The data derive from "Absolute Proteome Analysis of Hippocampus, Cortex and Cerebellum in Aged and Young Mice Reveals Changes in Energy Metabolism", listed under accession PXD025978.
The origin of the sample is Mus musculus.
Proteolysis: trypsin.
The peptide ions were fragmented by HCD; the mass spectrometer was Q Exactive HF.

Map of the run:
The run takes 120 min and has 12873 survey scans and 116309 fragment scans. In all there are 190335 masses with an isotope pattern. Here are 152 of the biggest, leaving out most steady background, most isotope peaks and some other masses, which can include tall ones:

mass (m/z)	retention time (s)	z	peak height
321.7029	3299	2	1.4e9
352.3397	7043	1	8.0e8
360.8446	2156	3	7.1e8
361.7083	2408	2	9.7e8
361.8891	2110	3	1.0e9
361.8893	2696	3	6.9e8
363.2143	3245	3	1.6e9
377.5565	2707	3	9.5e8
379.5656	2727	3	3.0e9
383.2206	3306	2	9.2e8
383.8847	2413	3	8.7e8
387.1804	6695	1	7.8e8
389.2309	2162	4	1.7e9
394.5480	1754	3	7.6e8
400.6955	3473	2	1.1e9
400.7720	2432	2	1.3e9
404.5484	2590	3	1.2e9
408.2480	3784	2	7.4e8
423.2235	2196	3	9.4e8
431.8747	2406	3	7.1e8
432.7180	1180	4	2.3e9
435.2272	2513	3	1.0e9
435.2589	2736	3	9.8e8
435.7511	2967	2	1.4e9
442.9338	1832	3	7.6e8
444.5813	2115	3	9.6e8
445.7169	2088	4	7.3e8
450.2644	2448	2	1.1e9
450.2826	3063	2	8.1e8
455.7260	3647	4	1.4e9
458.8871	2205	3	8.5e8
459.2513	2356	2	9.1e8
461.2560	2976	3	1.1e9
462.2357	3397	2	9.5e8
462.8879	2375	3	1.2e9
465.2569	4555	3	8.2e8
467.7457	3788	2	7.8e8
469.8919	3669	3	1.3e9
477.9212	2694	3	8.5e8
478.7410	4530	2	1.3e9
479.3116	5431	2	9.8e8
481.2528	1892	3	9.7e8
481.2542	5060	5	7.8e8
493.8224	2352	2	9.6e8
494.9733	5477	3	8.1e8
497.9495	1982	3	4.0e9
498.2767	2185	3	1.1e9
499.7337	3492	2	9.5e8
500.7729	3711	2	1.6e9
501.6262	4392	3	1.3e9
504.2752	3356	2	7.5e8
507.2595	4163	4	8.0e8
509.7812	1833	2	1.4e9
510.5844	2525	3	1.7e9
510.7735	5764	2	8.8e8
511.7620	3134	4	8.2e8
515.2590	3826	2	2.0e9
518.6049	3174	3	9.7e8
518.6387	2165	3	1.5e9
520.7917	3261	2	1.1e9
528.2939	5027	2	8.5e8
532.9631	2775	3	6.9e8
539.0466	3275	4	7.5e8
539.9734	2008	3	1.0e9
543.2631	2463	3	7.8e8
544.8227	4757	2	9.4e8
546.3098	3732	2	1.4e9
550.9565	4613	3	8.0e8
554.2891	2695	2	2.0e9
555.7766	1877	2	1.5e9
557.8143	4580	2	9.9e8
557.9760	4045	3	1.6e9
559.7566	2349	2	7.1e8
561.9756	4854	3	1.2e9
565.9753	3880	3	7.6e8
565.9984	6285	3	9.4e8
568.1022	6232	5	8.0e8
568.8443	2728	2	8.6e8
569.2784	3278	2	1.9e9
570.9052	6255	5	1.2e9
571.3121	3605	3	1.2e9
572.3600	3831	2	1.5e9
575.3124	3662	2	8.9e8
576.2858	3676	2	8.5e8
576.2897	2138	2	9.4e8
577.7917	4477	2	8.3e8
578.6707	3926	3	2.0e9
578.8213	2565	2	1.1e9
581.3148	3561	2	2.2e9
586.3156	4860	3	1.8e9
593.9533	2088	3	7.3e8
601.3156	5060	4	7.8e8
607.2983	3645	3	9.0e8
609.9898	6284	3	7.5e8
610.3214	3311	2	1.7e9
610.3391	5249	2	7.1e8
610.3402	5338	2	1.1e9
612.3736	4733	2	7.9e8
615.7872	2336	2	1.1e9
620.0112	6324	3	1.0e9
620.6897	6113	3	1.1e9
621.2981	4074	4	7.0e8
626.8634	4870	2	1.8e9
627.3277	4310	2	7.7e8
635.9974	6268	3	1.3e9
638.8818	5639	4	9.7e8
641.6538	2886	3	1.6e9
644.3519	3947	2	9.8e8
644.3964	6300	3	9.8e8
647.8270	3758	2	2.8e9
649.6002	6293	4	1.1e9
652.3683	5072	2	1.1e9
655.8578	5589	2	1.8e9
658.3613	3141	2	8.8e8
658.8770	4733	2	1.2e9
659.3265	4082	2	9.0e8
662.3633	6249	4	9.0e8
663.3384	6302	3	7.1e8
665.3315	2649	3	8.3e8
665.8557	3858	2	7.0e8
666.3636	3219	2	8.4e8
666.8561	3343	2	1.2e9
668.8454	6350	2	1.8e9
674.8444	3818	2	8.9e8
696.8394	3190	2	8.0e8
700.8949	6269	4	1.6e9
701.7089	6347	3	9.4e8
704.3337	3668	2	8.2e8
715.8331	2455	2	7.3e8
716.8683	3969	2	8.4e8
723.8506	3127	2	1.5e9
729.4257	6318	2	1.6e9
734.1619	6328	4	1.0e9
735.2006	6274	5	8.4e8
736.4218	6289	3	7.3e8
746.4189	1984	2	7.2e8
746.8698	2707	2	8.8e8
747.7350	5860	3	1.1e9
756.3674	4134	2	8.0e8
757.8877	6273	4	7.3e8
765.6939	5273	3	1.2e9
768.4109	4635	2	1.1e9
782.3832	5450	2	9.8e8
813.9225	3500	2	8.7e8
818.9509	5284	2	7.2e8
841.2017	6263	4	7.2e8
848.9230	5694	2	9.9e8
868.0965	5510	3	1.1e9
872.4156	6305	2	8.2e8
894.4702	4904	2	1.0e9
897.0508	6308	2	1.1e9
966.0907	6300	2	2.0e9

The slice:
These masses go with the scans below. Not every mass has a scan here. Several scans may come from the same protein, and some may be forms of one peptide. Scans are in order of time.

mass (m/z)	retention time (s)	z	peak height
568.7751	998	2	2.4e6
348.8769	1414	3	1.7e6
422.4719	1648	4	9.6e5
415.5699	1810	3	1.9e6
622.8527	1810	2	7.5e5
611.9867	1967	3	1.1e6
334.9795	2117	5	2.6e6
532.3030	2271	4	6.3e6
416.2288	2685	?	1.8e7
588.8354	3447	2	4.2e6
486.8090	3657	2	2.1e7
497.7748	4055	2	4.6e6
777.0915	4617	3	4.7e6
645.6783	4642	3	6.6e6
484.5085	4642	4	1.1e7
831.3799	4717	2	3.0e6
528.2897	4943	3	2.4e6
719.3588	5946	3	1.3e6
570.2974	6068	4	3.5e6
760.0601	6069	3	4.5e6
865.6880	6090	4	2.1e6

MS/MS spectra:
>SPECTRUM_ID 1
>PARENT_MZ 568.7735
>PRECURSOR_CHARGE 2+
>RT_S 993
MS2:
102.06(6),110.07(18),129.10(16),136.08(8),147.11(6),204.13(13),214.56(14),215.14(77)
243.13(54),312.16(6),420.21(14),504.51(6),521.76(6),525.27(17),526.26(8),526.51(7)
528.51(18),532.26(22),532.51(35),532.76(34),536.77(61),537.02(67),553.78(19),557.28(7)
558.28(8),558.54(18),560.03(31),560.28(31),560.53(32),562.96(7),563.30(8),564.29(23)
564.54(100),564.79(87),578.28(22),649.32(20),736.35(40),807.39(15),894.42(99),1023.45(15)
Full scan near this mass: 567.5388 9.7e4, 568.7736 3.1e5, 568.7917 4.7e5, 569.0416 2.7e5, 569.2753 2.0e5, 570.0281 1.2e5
Putative peptide: LESASASASEGK - probable
From: Caskin-1 (Caskin1, Q6P9K8)
Fragment assignments: 147.11 y1; 204.13 y2; 420.21 y4; 578.28 y6; 649.32 y7; 736.35 y8; 807.39 y9; 894.42 y10; 1023.45 y11; 243.13 b2; 129.10 y1-H2O; 312.16 b3-H2O; 215.14 a2; 102.06 imm E

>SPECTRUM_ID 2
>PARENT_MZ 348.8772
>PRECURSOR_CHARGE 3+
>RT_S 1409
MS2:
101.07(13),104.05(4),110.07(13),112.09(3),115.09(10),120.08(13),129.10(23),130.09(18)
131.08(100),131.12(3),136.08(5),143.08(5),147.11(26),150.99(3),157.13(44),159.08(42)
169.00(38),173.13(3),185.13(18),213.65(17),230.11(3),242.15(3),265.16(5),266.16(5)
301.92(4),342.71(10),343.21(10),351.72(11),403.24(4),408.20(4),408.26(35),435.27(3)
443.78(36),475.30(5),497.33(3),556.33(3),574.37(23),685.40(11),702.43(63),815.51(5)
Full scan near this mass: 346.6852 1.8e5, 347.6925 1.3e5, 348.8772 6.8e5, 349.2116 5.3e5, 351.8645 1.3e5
Putative peptide: SAALQVRATK - confident
From: Caskin-1 (Caskin1, Q6P9K8)
Fragment assignments: 147.11 y1; 475.30 y4; 574.37 y5; 702.43 y6; 351.72 y6^2+; 815.51 y7; 408.26 y7^2+; 443.78 y8^2+; 159.08 b2; 230.11 b3; 129.10 y1-H2O; 130.09 y1-NH3; 685.40 y6-NH3; 342.71 y6-H2O^2+; 435.27 y8-NH3^2+; 131.08 a2; 343.21 precursor-NH3^3+; 115.09 internal AA-CO; 143.08 internal AA; 157.13 internal AL-CO; 185.13 internal AL; 242.15 internal LQ; 101.07 imm Q; 112.09 imm R-NH3

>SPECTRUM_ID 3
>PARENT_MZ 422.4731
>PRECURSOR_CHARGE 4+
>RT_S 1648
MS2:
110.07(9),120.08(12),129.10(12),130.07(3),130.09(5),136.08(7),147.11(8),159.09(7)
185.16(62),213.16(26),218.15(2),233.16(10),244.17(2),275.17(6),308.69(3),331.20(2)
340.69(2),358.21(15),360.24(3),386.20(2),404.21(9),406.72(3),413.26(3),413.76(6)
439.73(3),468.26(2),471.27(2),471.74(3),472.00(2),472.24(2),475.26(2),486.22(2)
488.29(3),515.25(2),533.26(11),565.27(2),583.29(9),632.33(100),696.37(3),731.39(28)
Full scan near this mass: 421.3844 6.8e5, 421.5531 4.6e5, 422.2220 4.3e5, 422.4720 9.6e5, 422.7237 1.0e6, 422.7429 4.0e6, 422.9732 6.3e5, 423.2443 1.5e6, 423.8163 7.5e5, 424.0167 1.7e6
Putative peptide: GM(+15.99)RPLHYAAWQGRK - probable
From: Caskin-1 (Caskin1, Q6P9K8)
Fragment assignments: 147.11 y1; 360.24 y3; 488.29 y4; 471.74 b8^2+; 129.10 y1-H2O; 130.09 y1-NH3; 471.27 y4-NH3; 110.07 imm H; 136.08 imm Y; 159.09 imm W

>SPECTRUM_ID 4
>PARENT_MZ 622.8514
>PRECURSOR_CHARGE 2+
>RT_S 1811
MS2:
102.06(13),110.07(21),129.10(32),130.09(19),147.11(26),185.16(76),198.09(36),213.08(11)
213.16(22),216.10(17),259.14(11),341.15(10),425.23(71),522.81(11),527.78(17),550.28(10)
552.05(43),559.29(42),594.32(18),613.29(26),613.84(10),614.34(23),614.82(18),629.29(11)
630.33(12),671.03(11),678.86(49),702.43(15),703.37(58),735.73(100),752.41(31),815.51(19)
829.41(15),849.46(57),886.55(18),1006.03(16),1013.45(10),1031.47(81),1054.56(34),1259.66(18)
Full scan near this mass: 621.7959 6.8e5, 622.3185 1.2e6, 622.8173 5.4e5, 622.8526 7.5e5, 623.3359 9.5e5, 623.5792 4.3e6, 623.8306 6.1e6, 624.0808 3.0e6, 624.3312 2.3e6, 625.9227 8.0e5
Compared with scan 2, the neutral mass is about 200.08 Da heavier. Recurring here: scan 2's y1, y6 and y7.
Putative peptide: EASAALQVRATK - probable
From: Caskin-1 (Caskin1, Q6P9K8)
Fragment assignments: 147.11 y1; 702.43 y6; 815.51 y7; 886.55 y8; 522.81 y10^2+; 129.10 y1-H2O; 130.09 y1-NH3; 341.15 b4-H2O; 102.06 a1; 613.84 precursor-H2O^2+; 614.34 precursor-NH3^2+

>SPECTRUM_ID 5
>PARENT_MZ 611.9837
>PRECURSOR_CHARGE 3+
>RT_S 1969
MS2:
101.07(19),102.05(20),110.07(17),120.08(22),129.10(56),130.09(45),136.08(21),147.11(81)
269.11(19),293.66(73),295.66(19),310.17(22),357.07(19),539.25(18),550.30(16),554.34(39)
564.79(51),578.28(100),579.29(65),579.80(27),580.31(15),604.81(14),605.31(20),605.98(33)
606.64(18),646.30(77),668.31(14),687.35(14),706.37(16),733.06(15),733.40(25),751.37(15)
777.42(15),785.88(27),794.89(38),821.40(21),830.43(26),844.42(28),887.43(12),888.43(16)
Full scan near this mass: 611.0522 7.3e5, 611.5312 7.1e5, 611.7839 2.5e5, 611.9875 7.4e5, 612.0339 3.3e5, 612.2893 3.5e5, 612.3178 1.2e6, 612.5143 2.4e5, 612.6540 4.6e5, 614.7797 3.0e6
Putative peptide: RRASDLAGSVDTGSAGSVK - probable
From: Caskin-1 (Caskin1, Q6P9K8)
Fragment assignments: 147.11 y1; 706.37 y8; 821.40 y9; 293.66 b5^2+; 564.79 b11^2+; 687.35 b14^2+; 751.37 b16^2+; 794.89 b17^2+; 844.42 b18^2+; 129.10 y1-H2O; 130.09 y1-NH3; 830.43 y18-H2O^2+; 785.88 b17-H2O^2+; 605.98 precursor-H2O^3+

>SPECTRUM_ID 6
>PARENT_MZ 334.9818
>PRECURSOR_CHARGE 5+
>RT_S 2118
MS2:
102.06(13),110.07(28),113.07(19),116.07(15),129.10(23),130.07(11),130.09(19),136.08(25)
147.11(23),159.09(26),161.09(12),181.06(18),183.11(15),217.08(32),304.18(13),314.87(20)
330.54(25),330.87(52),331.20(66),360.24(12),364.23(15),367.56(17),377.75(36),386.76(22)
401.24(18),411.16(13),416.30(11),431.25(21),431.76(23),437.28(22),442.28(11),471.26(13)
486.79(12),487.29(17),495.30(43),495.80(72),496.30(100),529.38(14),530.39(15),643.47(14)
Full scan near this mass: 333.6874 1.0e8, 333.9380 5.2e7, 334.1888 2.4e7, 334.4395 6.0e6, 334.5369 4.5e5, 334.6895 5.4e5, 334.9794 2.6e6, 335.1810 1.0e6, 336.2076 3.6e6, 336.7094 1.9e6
Putative peptide: GMRPLHYAAWQGRK - possible
From: Caskin-1 (Caskin1, Q6P9K8), if the peptide is right
Fragment assignments: 147.11 y1; 360.24 y3; 129.10 y1-H2O; 130.09 y1-NH3; 471.26 y4-NH3; 110.07 imm H; 136.08 imm Y; 159.09 imm W

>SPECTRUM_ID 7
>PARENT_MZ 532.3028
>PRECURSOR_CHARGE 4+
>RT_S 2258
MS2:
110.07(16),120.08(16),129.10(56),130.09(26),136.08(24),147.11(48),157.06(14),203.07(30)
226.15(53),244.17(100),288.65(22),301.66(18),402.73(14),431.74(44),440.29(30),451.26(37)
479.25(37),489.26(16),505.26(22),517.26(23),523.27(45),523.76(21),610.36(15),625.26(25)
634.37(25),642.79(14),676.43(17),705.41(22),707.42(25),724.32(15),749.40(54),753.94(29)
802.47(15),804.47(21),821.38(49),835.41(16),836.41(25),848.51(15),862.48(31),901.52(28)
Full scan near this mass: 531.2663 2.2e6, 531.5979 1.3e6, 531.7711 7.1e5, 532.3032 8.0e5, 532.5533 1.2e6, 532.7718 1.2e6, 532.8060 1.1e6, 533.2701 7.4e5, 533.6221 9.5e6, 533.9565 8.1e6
Putative peptide: RAHGTPPPVSPKPPPPPTAPK - probable
From: Caskin-1 (Caskin1, Q6P9K8)
Fragment assignments: 147.11 y1; 244.17 y2; 610.36 y6; 707.42 y7; 804.47 y8; 402.73 y8^2+; 901.52 y9; 451.26 y9^2+; 705.41 y14^2+; 753.94 y15^2+; 802.47 y16^2+; 523.27 b5; 129.10 y1-H2O; 130.09 y1-NH3; 226.15 y2-H2O; 505.26 b5-H2O; 301.66 b6-H2O^2+; 110.07 imm H

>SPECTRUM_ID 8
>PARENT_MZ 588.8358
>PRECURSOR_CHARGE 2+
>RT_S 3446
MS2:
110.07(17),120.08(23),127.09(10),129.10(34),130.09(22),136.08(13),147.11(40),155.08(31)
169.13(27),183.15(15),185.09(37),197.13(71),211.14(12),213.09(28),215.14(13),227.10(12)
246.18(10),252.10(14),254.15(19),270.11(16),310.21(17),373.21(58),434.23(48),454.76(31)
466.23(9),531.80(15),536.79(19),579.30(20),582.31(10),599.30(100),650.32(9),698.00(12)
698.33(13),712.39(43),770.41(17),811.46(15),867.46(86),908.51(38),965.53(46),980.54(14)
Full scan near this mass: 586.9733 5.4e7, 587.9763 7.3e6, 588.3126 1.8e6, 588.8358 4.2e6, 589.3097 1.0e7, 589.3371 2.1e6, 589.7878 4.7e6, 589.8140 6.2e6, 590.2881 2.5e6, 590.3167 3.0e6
Putative peptide: VPLPGPGSPEVK - probable
From: Caskin-1 (Caskin1, Q6P9K8)
Fragment assignments: 147.11 y1; 246.18 y2; 770.41 y8; 867.46 y9; 434.23 y9^2+; 980.54 y10; 197.13 b2; 310.21 b3; 129.10 y1-H2O; 130.09 y1-NH3; 599.30 y6-NH3; 169.13 a2; 127.09 internal PG-CO; 155.08 internal PG; 183.15 internal PL-CO; 185.09 internal SP; 211.14 internal PL; 227.10 internal PE
Probable co-eluting peptide: DPGPVIPEPEK (2+), giving 213.09 b2; 270.11 b3; 373.21 y3; 466.23 b5; 712.39 y6; 811.46 y7; 908.51 y8; 965.53 y9

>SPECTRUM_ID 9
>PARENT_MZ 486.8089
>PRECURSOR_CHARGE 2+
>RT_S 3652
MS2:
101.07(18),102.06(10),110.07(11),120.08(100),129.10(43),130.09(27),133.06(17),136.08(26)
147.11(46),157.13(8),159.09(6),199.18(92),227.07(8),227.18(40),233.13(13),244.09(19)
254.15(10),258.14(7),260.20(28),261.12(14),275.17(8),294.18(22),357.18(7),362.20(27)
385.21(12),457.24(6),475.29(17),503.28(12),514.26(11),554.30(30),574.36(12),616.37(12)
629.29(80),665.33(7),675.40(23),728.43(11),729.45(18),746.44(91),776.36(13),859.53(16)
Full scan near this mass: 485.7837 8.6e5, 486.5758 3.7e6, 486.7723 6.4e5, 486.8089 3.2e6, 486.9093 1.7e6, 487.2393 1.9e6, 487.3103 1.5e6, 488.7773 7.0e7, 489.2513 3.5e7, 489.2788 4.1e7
Putative peptide: LLATVLSQK - confident
From: Caskin-1 (Caskin1, Q6P9K8)
Fragment assignments: 147.11 y1; 275.17 y2; 362.20 y3; 475.29 y4; 574.36 y5; 675.40 y6; 746.44 y7; 859.53 y8; 227.18 b2; 129.10 y1-H2O; 130.09 y1-NH3; 258.14 y2-NH3; 728.43 y7-H2O; 199.18 a2; 101.07 imm Q
Probable co-eluting peptide: REVEDFQPYFK (3+), giving 294.18 y2; 457.24 y3; 514.26 b4; 554.30 y4; 629.29 b5; 776.36 b6

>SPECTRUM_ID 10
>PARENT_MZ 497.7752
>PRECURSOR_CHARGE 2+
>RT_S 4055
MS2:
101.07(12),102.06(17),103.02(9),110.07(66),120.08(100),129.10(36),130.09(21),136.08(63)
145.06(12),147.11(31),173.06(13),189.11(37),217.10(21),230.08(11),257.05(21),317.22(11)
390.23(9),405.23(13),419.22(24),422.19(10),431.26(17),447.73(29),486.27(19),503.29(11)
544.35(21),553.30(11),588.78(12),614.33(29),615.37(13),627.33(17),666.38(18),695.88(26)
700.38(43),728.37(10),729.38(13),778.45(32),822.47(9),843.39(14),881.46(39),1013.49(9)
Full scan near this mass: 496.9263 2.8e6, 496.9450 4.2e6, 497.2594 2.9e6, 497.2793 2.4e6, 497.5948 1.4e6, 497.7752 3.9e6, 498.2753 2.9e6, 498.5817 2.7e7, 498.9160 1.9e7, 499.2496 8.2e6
Putative peptide: ICYAINLGK - confident
From: DCC-interacting protein 13-beta (Appl2, Q8K3G9)
Fragment assignments: 147.11 y1; 317.22 y3; 431.26 y4; 544.35 y5; 778.45 y7; 881.46 y8; 217.10 b2; 129.10 y1-H2O; 130.09 y1-NH3; 189.11 a2; 136.08 imm Y

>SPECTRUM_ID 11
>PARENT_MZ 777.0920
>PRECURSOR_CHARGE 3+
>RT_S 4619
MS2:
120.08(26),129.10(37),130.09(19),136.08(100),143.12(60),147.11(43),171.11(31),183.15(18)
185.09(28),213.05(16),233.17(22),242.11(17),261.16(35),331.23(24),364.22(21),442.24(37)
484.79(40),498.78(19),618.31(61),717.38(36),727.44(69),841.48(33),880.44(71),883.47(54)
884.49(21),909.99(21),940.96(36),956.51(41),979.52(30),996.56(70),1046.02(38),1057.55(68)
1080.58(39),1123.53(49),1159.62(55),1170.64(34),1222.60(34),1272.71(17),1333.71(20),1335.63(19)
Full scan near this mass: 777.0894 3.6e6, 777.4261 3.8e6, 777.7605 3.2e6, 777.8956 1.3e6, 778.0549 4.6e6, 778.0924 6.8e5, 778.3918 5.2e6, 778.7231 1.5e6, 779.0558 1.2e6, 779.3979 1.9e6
Putative peptide: AVNNISRQIYLTDNPEAVAIK - confident
From: DCC-interacting protein 13-beta (Appl2, Q8K3G9)
Fragment assignments: 147.11 y1; 331.23 y3; 727.44 y7; 364.22 y7^2+; 841.48 y8; 956.51 y9; 1057.55 y10; 1170.64 y11; 1333.71 y12; 171.11 b2; 883.47 b8; 442.24 b8^2+; 996.56 b9; 498.78 b9^2+; 1159.62 b10; 1272.71 b11; 129.10 y1-H2O; 130.09 y1-NH3; 143.12 a2; 136.08 imm Y

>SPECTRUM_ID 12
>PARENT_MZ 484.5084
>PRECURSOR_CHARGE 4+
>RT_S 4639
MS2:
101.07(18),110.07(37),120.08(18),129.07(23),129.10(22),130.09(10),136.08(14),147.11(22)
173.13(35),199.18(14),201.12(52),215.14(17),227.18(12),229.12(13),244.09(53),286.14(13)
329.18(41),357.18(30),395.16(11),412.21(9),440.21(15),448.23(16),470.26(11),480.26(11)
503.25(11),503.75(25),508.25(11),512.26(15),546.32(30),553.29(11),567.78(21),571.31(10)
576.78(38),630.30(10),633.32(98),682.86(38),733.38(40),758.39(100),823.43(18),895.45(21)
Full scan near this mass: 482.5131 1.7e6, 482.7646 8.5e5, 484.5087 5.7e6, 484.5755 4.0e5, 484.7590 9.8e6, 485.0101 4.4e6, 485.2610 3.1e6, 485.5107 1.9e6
Putative peptide: AGDIITVLEQHPDGRWK - confident
From: Caskin-1 (Caskin1, Q6P9K8)
Fragment assignments: 147.11 y1; 546.32 y4; 758.39 y6; 895.45 y7; 448.23 y7^2+; 512.26 y8^2+; 576.78 y9^2+; 633.32 y10^2+; 682.86 y11^2+; 733.38 y12^2+; 129.07 b2; 244.09 b3; 357.18 b4; 470.26 b5; 571.31 b6; 129.10 y1-H2O; 130.09 y1-NH3; 503.25 y8-H2O^2+; 503.75 y8-NH3^2+; 567.78 y9-H2O^2+; 553.29 b6-H2O; 101.07 a2; 329.18 a4; 173.13 internal TV-CO; 199.18 internal II-CO; 201.12 internal TV; 215.14 internal IT; 227.18 internal II; 229.12 internal DI; 286.14 internal GDI; 508.25 internal LEQH; 110.07 imm H

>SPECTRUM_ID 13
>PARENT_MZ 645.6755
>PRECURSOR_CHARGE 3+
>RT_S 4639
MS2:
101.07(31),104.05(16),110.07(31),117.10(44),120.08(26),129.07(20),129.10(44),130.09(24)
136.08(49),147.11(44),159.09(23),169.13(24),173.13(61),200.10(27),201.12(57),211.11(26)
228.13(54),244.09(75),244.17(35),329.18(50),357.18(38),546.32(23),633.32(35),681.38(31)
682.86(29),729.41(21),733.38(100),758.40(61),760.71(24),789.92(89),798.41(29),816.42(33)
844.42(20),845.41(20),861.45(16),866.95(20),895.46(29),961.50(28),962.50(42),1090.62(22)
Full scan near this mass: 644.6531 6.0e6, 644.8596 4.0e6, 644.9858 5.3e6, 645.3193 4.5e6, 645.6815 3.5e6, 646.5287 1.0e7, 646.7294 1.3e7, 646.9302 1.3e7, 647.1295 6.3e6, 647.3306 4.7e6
The same neutral mass as scan 12, in a different charge state and at about the same time. The peaks in common include that scan's b4, y1, y4, y6, y7, y10^2+, y11^2+ and y12^2+.
Putative peptide: AGDIITVLEQHPDGRWK - confident
From: Caskin-1 (Caskin1, Q6P9K8)
Fragment assignments: 147.11 y1; 546.32 y4; 758.40 y6; 895.46 y7; 633.32 y10^2+; 682.86 y11^2+; 733.38 y12^2+; 789.92 y13^2+; 129.07 b2; 244.09 b3; 357.18 b4; 129.10 y1-H2O; 130.09 y1-NH3; 101.07 a2; 329.18 a4; 173.13 internal TV-CO; 201.12 internal TV; 110.07 imm H; 159.09 imm W

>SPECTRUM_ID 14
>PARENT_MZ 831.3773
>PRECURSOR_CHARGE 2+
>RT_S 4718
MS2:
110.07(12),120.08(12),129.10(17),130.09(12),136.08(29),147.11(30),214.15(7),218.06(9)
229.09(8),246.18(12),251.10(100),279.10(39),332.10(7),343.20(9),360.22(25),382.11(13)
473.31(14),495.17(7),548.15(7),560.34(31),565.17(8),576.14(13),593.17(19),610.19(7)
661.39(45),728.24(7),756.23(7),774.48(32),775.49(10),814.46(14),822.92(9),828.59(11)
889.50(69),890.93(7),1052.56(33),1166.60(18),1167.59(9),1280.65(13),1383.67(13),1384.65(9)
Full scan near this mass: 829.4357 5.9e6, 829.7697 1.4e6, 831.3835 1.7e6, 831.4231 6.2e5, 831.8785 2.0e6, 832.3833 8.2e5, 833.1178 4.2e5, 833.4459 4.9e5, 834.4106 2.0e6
Putative peptide: DYCNNYDLTSLNVK - confident
From: Caskin-1 (Caskin1, Q6P9K8)
Fragment assignments: 147.11 y1; 246.18 y2; 360.22 y3; 473.31 y4; 560.34 y5; 661.39 y6; 774.48 y7; 889.50 y8; 1052.56 y9; 1166.60 y10; 1280.65 y11; 279.10 b2; 382.11 b3; 610.19 b5; 129.10 y1-H2O; 130.09 y1-NH3; 343.20 y3-NH3; 593.17 b5-NH3; 756.23 b6-NH3; 251.10 a2; 218.06 internal CN; 229.09 internal NN; 332.10 internal CNN; 495.17 internal YCNN; 136.08 imm Y

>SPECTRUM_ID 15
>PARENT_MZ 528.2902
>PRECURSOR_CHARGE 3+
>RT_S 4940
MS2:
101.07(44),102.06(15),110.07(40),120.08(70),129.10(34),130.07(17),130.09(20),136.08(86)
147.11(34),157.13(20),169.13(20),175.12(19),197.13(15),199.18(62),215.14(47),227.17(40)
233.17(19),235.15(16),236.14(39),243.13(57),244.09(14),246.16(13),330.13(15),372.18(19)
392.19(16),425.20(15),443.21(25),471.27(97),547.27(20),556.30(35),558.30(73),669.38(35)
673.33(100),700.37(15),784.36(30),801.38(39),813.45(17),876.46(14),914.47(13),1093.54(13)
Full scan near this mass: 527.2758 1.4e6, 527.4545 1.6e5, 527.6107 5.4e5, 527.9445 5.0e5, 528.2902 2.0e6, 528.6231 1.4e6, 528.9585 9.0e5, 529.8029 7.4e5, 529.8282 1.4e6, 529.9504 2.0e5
Putative peptide: LLLEEALQDSPQAR - probable
From: DCC-interacting protein 13-beta (Appl2, Q8K3G9)
Fragment assignments: 175.12 y1; 246.16 y2; 471.27 y4; 236.14 y4^2+; 558.30 y5; 673.33 y6; 801.38 y7; 914.47 y8; 227.17 b2; 669.38 b6; 784.36 y7-NH3; 392.19 y7-H2O^2+; 199.18 a2; 215.14 internal LE-CO; 243.13 internal LE; 244.09 internal QD; 330.13 internal EEA; 372.18 internal LEE; 443.21 internal LEEA; 101.07 imm Q; 102.06 imm E

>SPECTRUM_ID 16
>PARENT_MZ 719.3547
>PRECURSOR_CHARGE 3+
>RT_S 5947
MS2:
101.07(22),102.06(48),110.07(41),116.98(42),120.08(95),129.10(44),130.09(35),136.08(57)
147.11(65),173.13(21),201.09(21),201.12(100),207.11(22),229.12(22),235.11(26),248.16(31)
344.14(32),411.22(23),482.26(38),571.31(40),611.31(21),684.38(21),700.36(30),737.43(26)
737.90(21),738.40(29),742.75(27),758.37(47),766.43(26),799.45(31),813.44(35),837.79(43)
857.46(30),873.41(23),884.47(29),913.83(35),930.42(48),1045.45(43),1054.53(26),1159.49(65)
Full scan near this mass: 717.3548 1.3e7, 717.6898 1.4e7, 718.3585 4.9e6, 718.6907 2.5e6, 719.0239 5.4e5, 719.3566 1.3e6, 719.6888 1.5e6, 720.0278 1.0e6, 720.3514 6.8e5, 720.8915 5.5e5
Putative peptide: no peptide assigned

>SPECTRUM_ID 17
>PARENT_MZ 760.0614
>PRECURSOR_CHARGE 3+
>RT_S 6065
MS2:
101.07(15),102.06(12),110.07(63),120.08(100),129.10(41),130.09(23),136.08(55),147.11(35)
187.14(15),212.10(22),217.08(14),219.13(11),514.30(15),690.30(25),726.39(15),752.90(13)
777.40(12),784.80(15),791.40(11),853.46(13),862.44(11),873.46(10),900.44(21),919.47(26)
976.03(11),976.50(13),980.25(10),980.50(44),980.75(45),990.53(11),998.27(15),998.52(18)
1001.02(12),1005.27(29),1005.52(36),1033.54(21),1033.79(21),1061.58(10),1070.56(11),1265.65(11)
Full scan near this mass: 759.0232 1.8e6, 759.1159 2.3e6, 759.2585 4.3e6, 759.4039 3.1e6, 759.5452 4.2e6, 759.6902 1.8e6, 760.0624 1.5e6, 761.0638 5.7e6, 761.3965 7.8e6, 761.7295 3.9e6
Putative peptide: RAAMMEPLIGFAHGQINFFK - probable
From: DCC-interacting protein 13-beta (Appl2, Q8K3G9)
Fragment assignments: 147.11 y1; 853.46 y7; 990.53 y8; 1265.65 y11; 690.30 b6; 900.44 b8; 1070.56 b10; 862.44 b16^2+; 919.47 b17^2+; 129.10 y1-H2O; 130.09 y1-NH3; 101.07 imm Q; 102.06 imm E; 110.07 imm H; 120.08 imm F

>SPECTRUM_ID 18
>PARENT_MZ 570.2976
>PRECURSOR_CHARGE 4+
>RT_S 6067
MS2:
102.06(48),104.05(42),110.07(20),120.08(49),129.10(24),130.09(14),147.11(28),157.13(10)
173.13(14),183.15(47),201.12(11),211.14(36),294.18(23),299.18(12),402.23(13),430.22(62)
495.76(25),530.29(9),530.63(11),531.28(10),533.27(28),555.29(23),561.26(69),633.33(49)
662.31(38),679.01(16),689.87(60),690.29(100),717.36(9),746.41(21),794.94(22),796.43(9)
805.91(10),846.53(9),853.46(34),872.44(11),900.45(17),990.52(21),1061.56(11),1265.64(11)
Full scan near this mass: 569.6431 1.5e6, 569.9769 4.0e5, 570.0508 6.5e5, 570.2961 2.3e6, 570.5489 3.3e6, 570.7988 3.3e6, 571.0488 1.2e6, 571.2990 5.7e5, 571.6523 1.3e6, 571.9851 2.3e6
The same neutral mass as scan 17, at another charge and at about the same time. Recurring here: that scan's b8, y1, y7, y8 and y11.
Putative peptide: RAAMMEPLIGFAHGQINFFK - confident
From: DCC-interacting protein 13-beta (Appl2, Q8K3G9)
Fragment assignments: 147.11 y1; 294.18 y2; 555.29 y4; 796.43 y6; 853.46 y7; 990.52 y8; 495.76 y8^2+; 1061.56 y9; 531.28 y9^2+; 1265.64 y11; 633.33 y11^2+; 689.87 y12^2+; 746.41 y13^2+; 794.94 y14^2+; 530.29 y14^3+; 299.18 b3; 430.22 b4; 561.26 b5; 900.45 b8; 805.91 b15^2+; 129.10 y1-H2O; 130.09 y1-NH3; 402.23 a4; 533.27 a5; 872.44 a8; 183.15 internal PL-CO; 211.14 internal PL; 102.06 imm E; 104.05 imm M; 110.07 imm H; 120.08 imm F; 530.63 y14^3+ iso1

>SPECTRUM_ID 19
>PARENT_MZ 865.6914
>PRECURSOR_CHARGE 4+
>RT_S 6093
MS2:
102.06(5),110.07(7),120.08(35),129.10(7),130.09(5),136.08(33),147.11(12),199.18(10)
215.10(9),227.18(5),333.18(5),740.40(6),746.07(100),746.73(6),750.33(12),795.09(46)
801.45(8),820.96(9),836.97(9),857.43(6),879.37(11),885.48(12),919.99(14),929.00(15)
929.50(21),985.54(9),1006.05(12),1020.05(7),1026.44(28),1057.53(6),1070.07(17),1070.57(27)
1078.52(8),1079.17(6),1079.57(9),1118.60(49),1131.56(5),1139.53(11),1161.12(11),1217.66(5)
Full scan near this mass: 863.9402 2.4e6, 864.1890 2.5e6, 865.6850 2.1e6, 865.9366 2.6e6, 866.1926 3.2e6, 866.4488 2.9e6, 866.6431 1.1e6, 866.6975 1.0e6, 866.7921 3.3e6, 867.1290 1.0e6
Putative peptide: RLVGFVIRVPESTGEESLSTYIFESNSEGEK - probable
From: DCC-interacting protein 13-beta (Appl2, Q8K3G9)
Fragment assignments: 147.11 y1; 333.18 y3; 750.33 y7; 879.37 y8; 1026.44 y9; 1139.53 y10; 820.96 b15^2+; 885.48 b16^2+; 929.00 b17^2+; 985.54 b18^2+; 1079.57 b20^2+; 1161.12 b21^2+; 1217.66 b22^2+; 129.10 y1-H2O; 130.09 y1-NH3; 919.99 b17-H2O^2+; 1020.05 b19-H2O^2+; 1070.57 b20-H2O^2+; 102.06 imm E; 120.08 imm F; 136.08 imm Y; 929.50 b17^2+ iso1

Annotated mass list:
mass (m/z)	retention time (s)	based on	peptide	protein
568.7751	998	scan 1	LESASASASEGK	Caskin1
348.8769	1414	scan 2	SAALQVRATK	Caskin1
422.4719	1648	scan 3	GM(+15.99)RPLHYAAWQGRK	Caskin1
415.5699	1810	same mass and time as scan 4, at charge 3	EASAALQVRATK	Caskin1
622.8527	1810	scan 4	EASAALQVRATK	Caskin1
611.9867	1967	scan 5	RRASDLAGSVDTGSAGSVK	Caskin1
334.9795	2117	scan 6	GMRPLHYAAWQGRK (only a guess)	Caskin1, if the peptide is right
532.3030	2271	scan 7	RAHGTPPPVSPKPPPPPTAPK	Caskin1
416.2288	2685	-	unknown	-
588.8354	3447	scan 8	VPLPGPGSPEVK	Caskin1
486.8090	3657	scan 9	LLATVLSQK	Caskin1
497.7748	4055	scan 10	ICYAINLGK	Appl2
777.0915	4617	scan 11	AVNNISRQIYLTDNPEAVAIK	Appl2
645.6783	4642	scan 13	AGDIITVLEQHPDGRWK	Caskin1
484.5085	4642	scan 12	AGDIITVLEQHPDGRWK	Caskin1
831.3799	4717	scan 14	DYCNNYDLTSLNVK	Caskin1
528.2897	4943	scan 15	LLLEEALQDSPQAR	Appl2
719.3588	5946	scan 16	unknown	-
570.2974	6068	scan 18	RAAMMEPLIGFAHGQINFFK	Appl2
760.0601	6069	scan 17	RAAMMEPLIGFAHGQINFFK	Appl2
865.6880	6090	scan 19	RLVGFVIRVPESTGEESLSTYIFESNSEGEK	Appl2

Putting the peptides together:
- Scans 1, 2, 3, 4, 5, 7, 8, 9, 12, 13 and 14: 10 peptides of Caskin-1 (Caskin1, Q6P9K8). These scans cover residues 82-95, 279-321, 414-422, 465-476, 986-1004 and 1252-1284 of its 1431 residues. Scan 6 may belong here too.
- Scans 10, 11, 15, 17, 18 and 19: 5 peptides of DCC-interacting protein 13-beta (Appl2, Q8K3G9). These scans cover residues 7-20, 193-212, 369-389 and 572-611 of its 662 residues.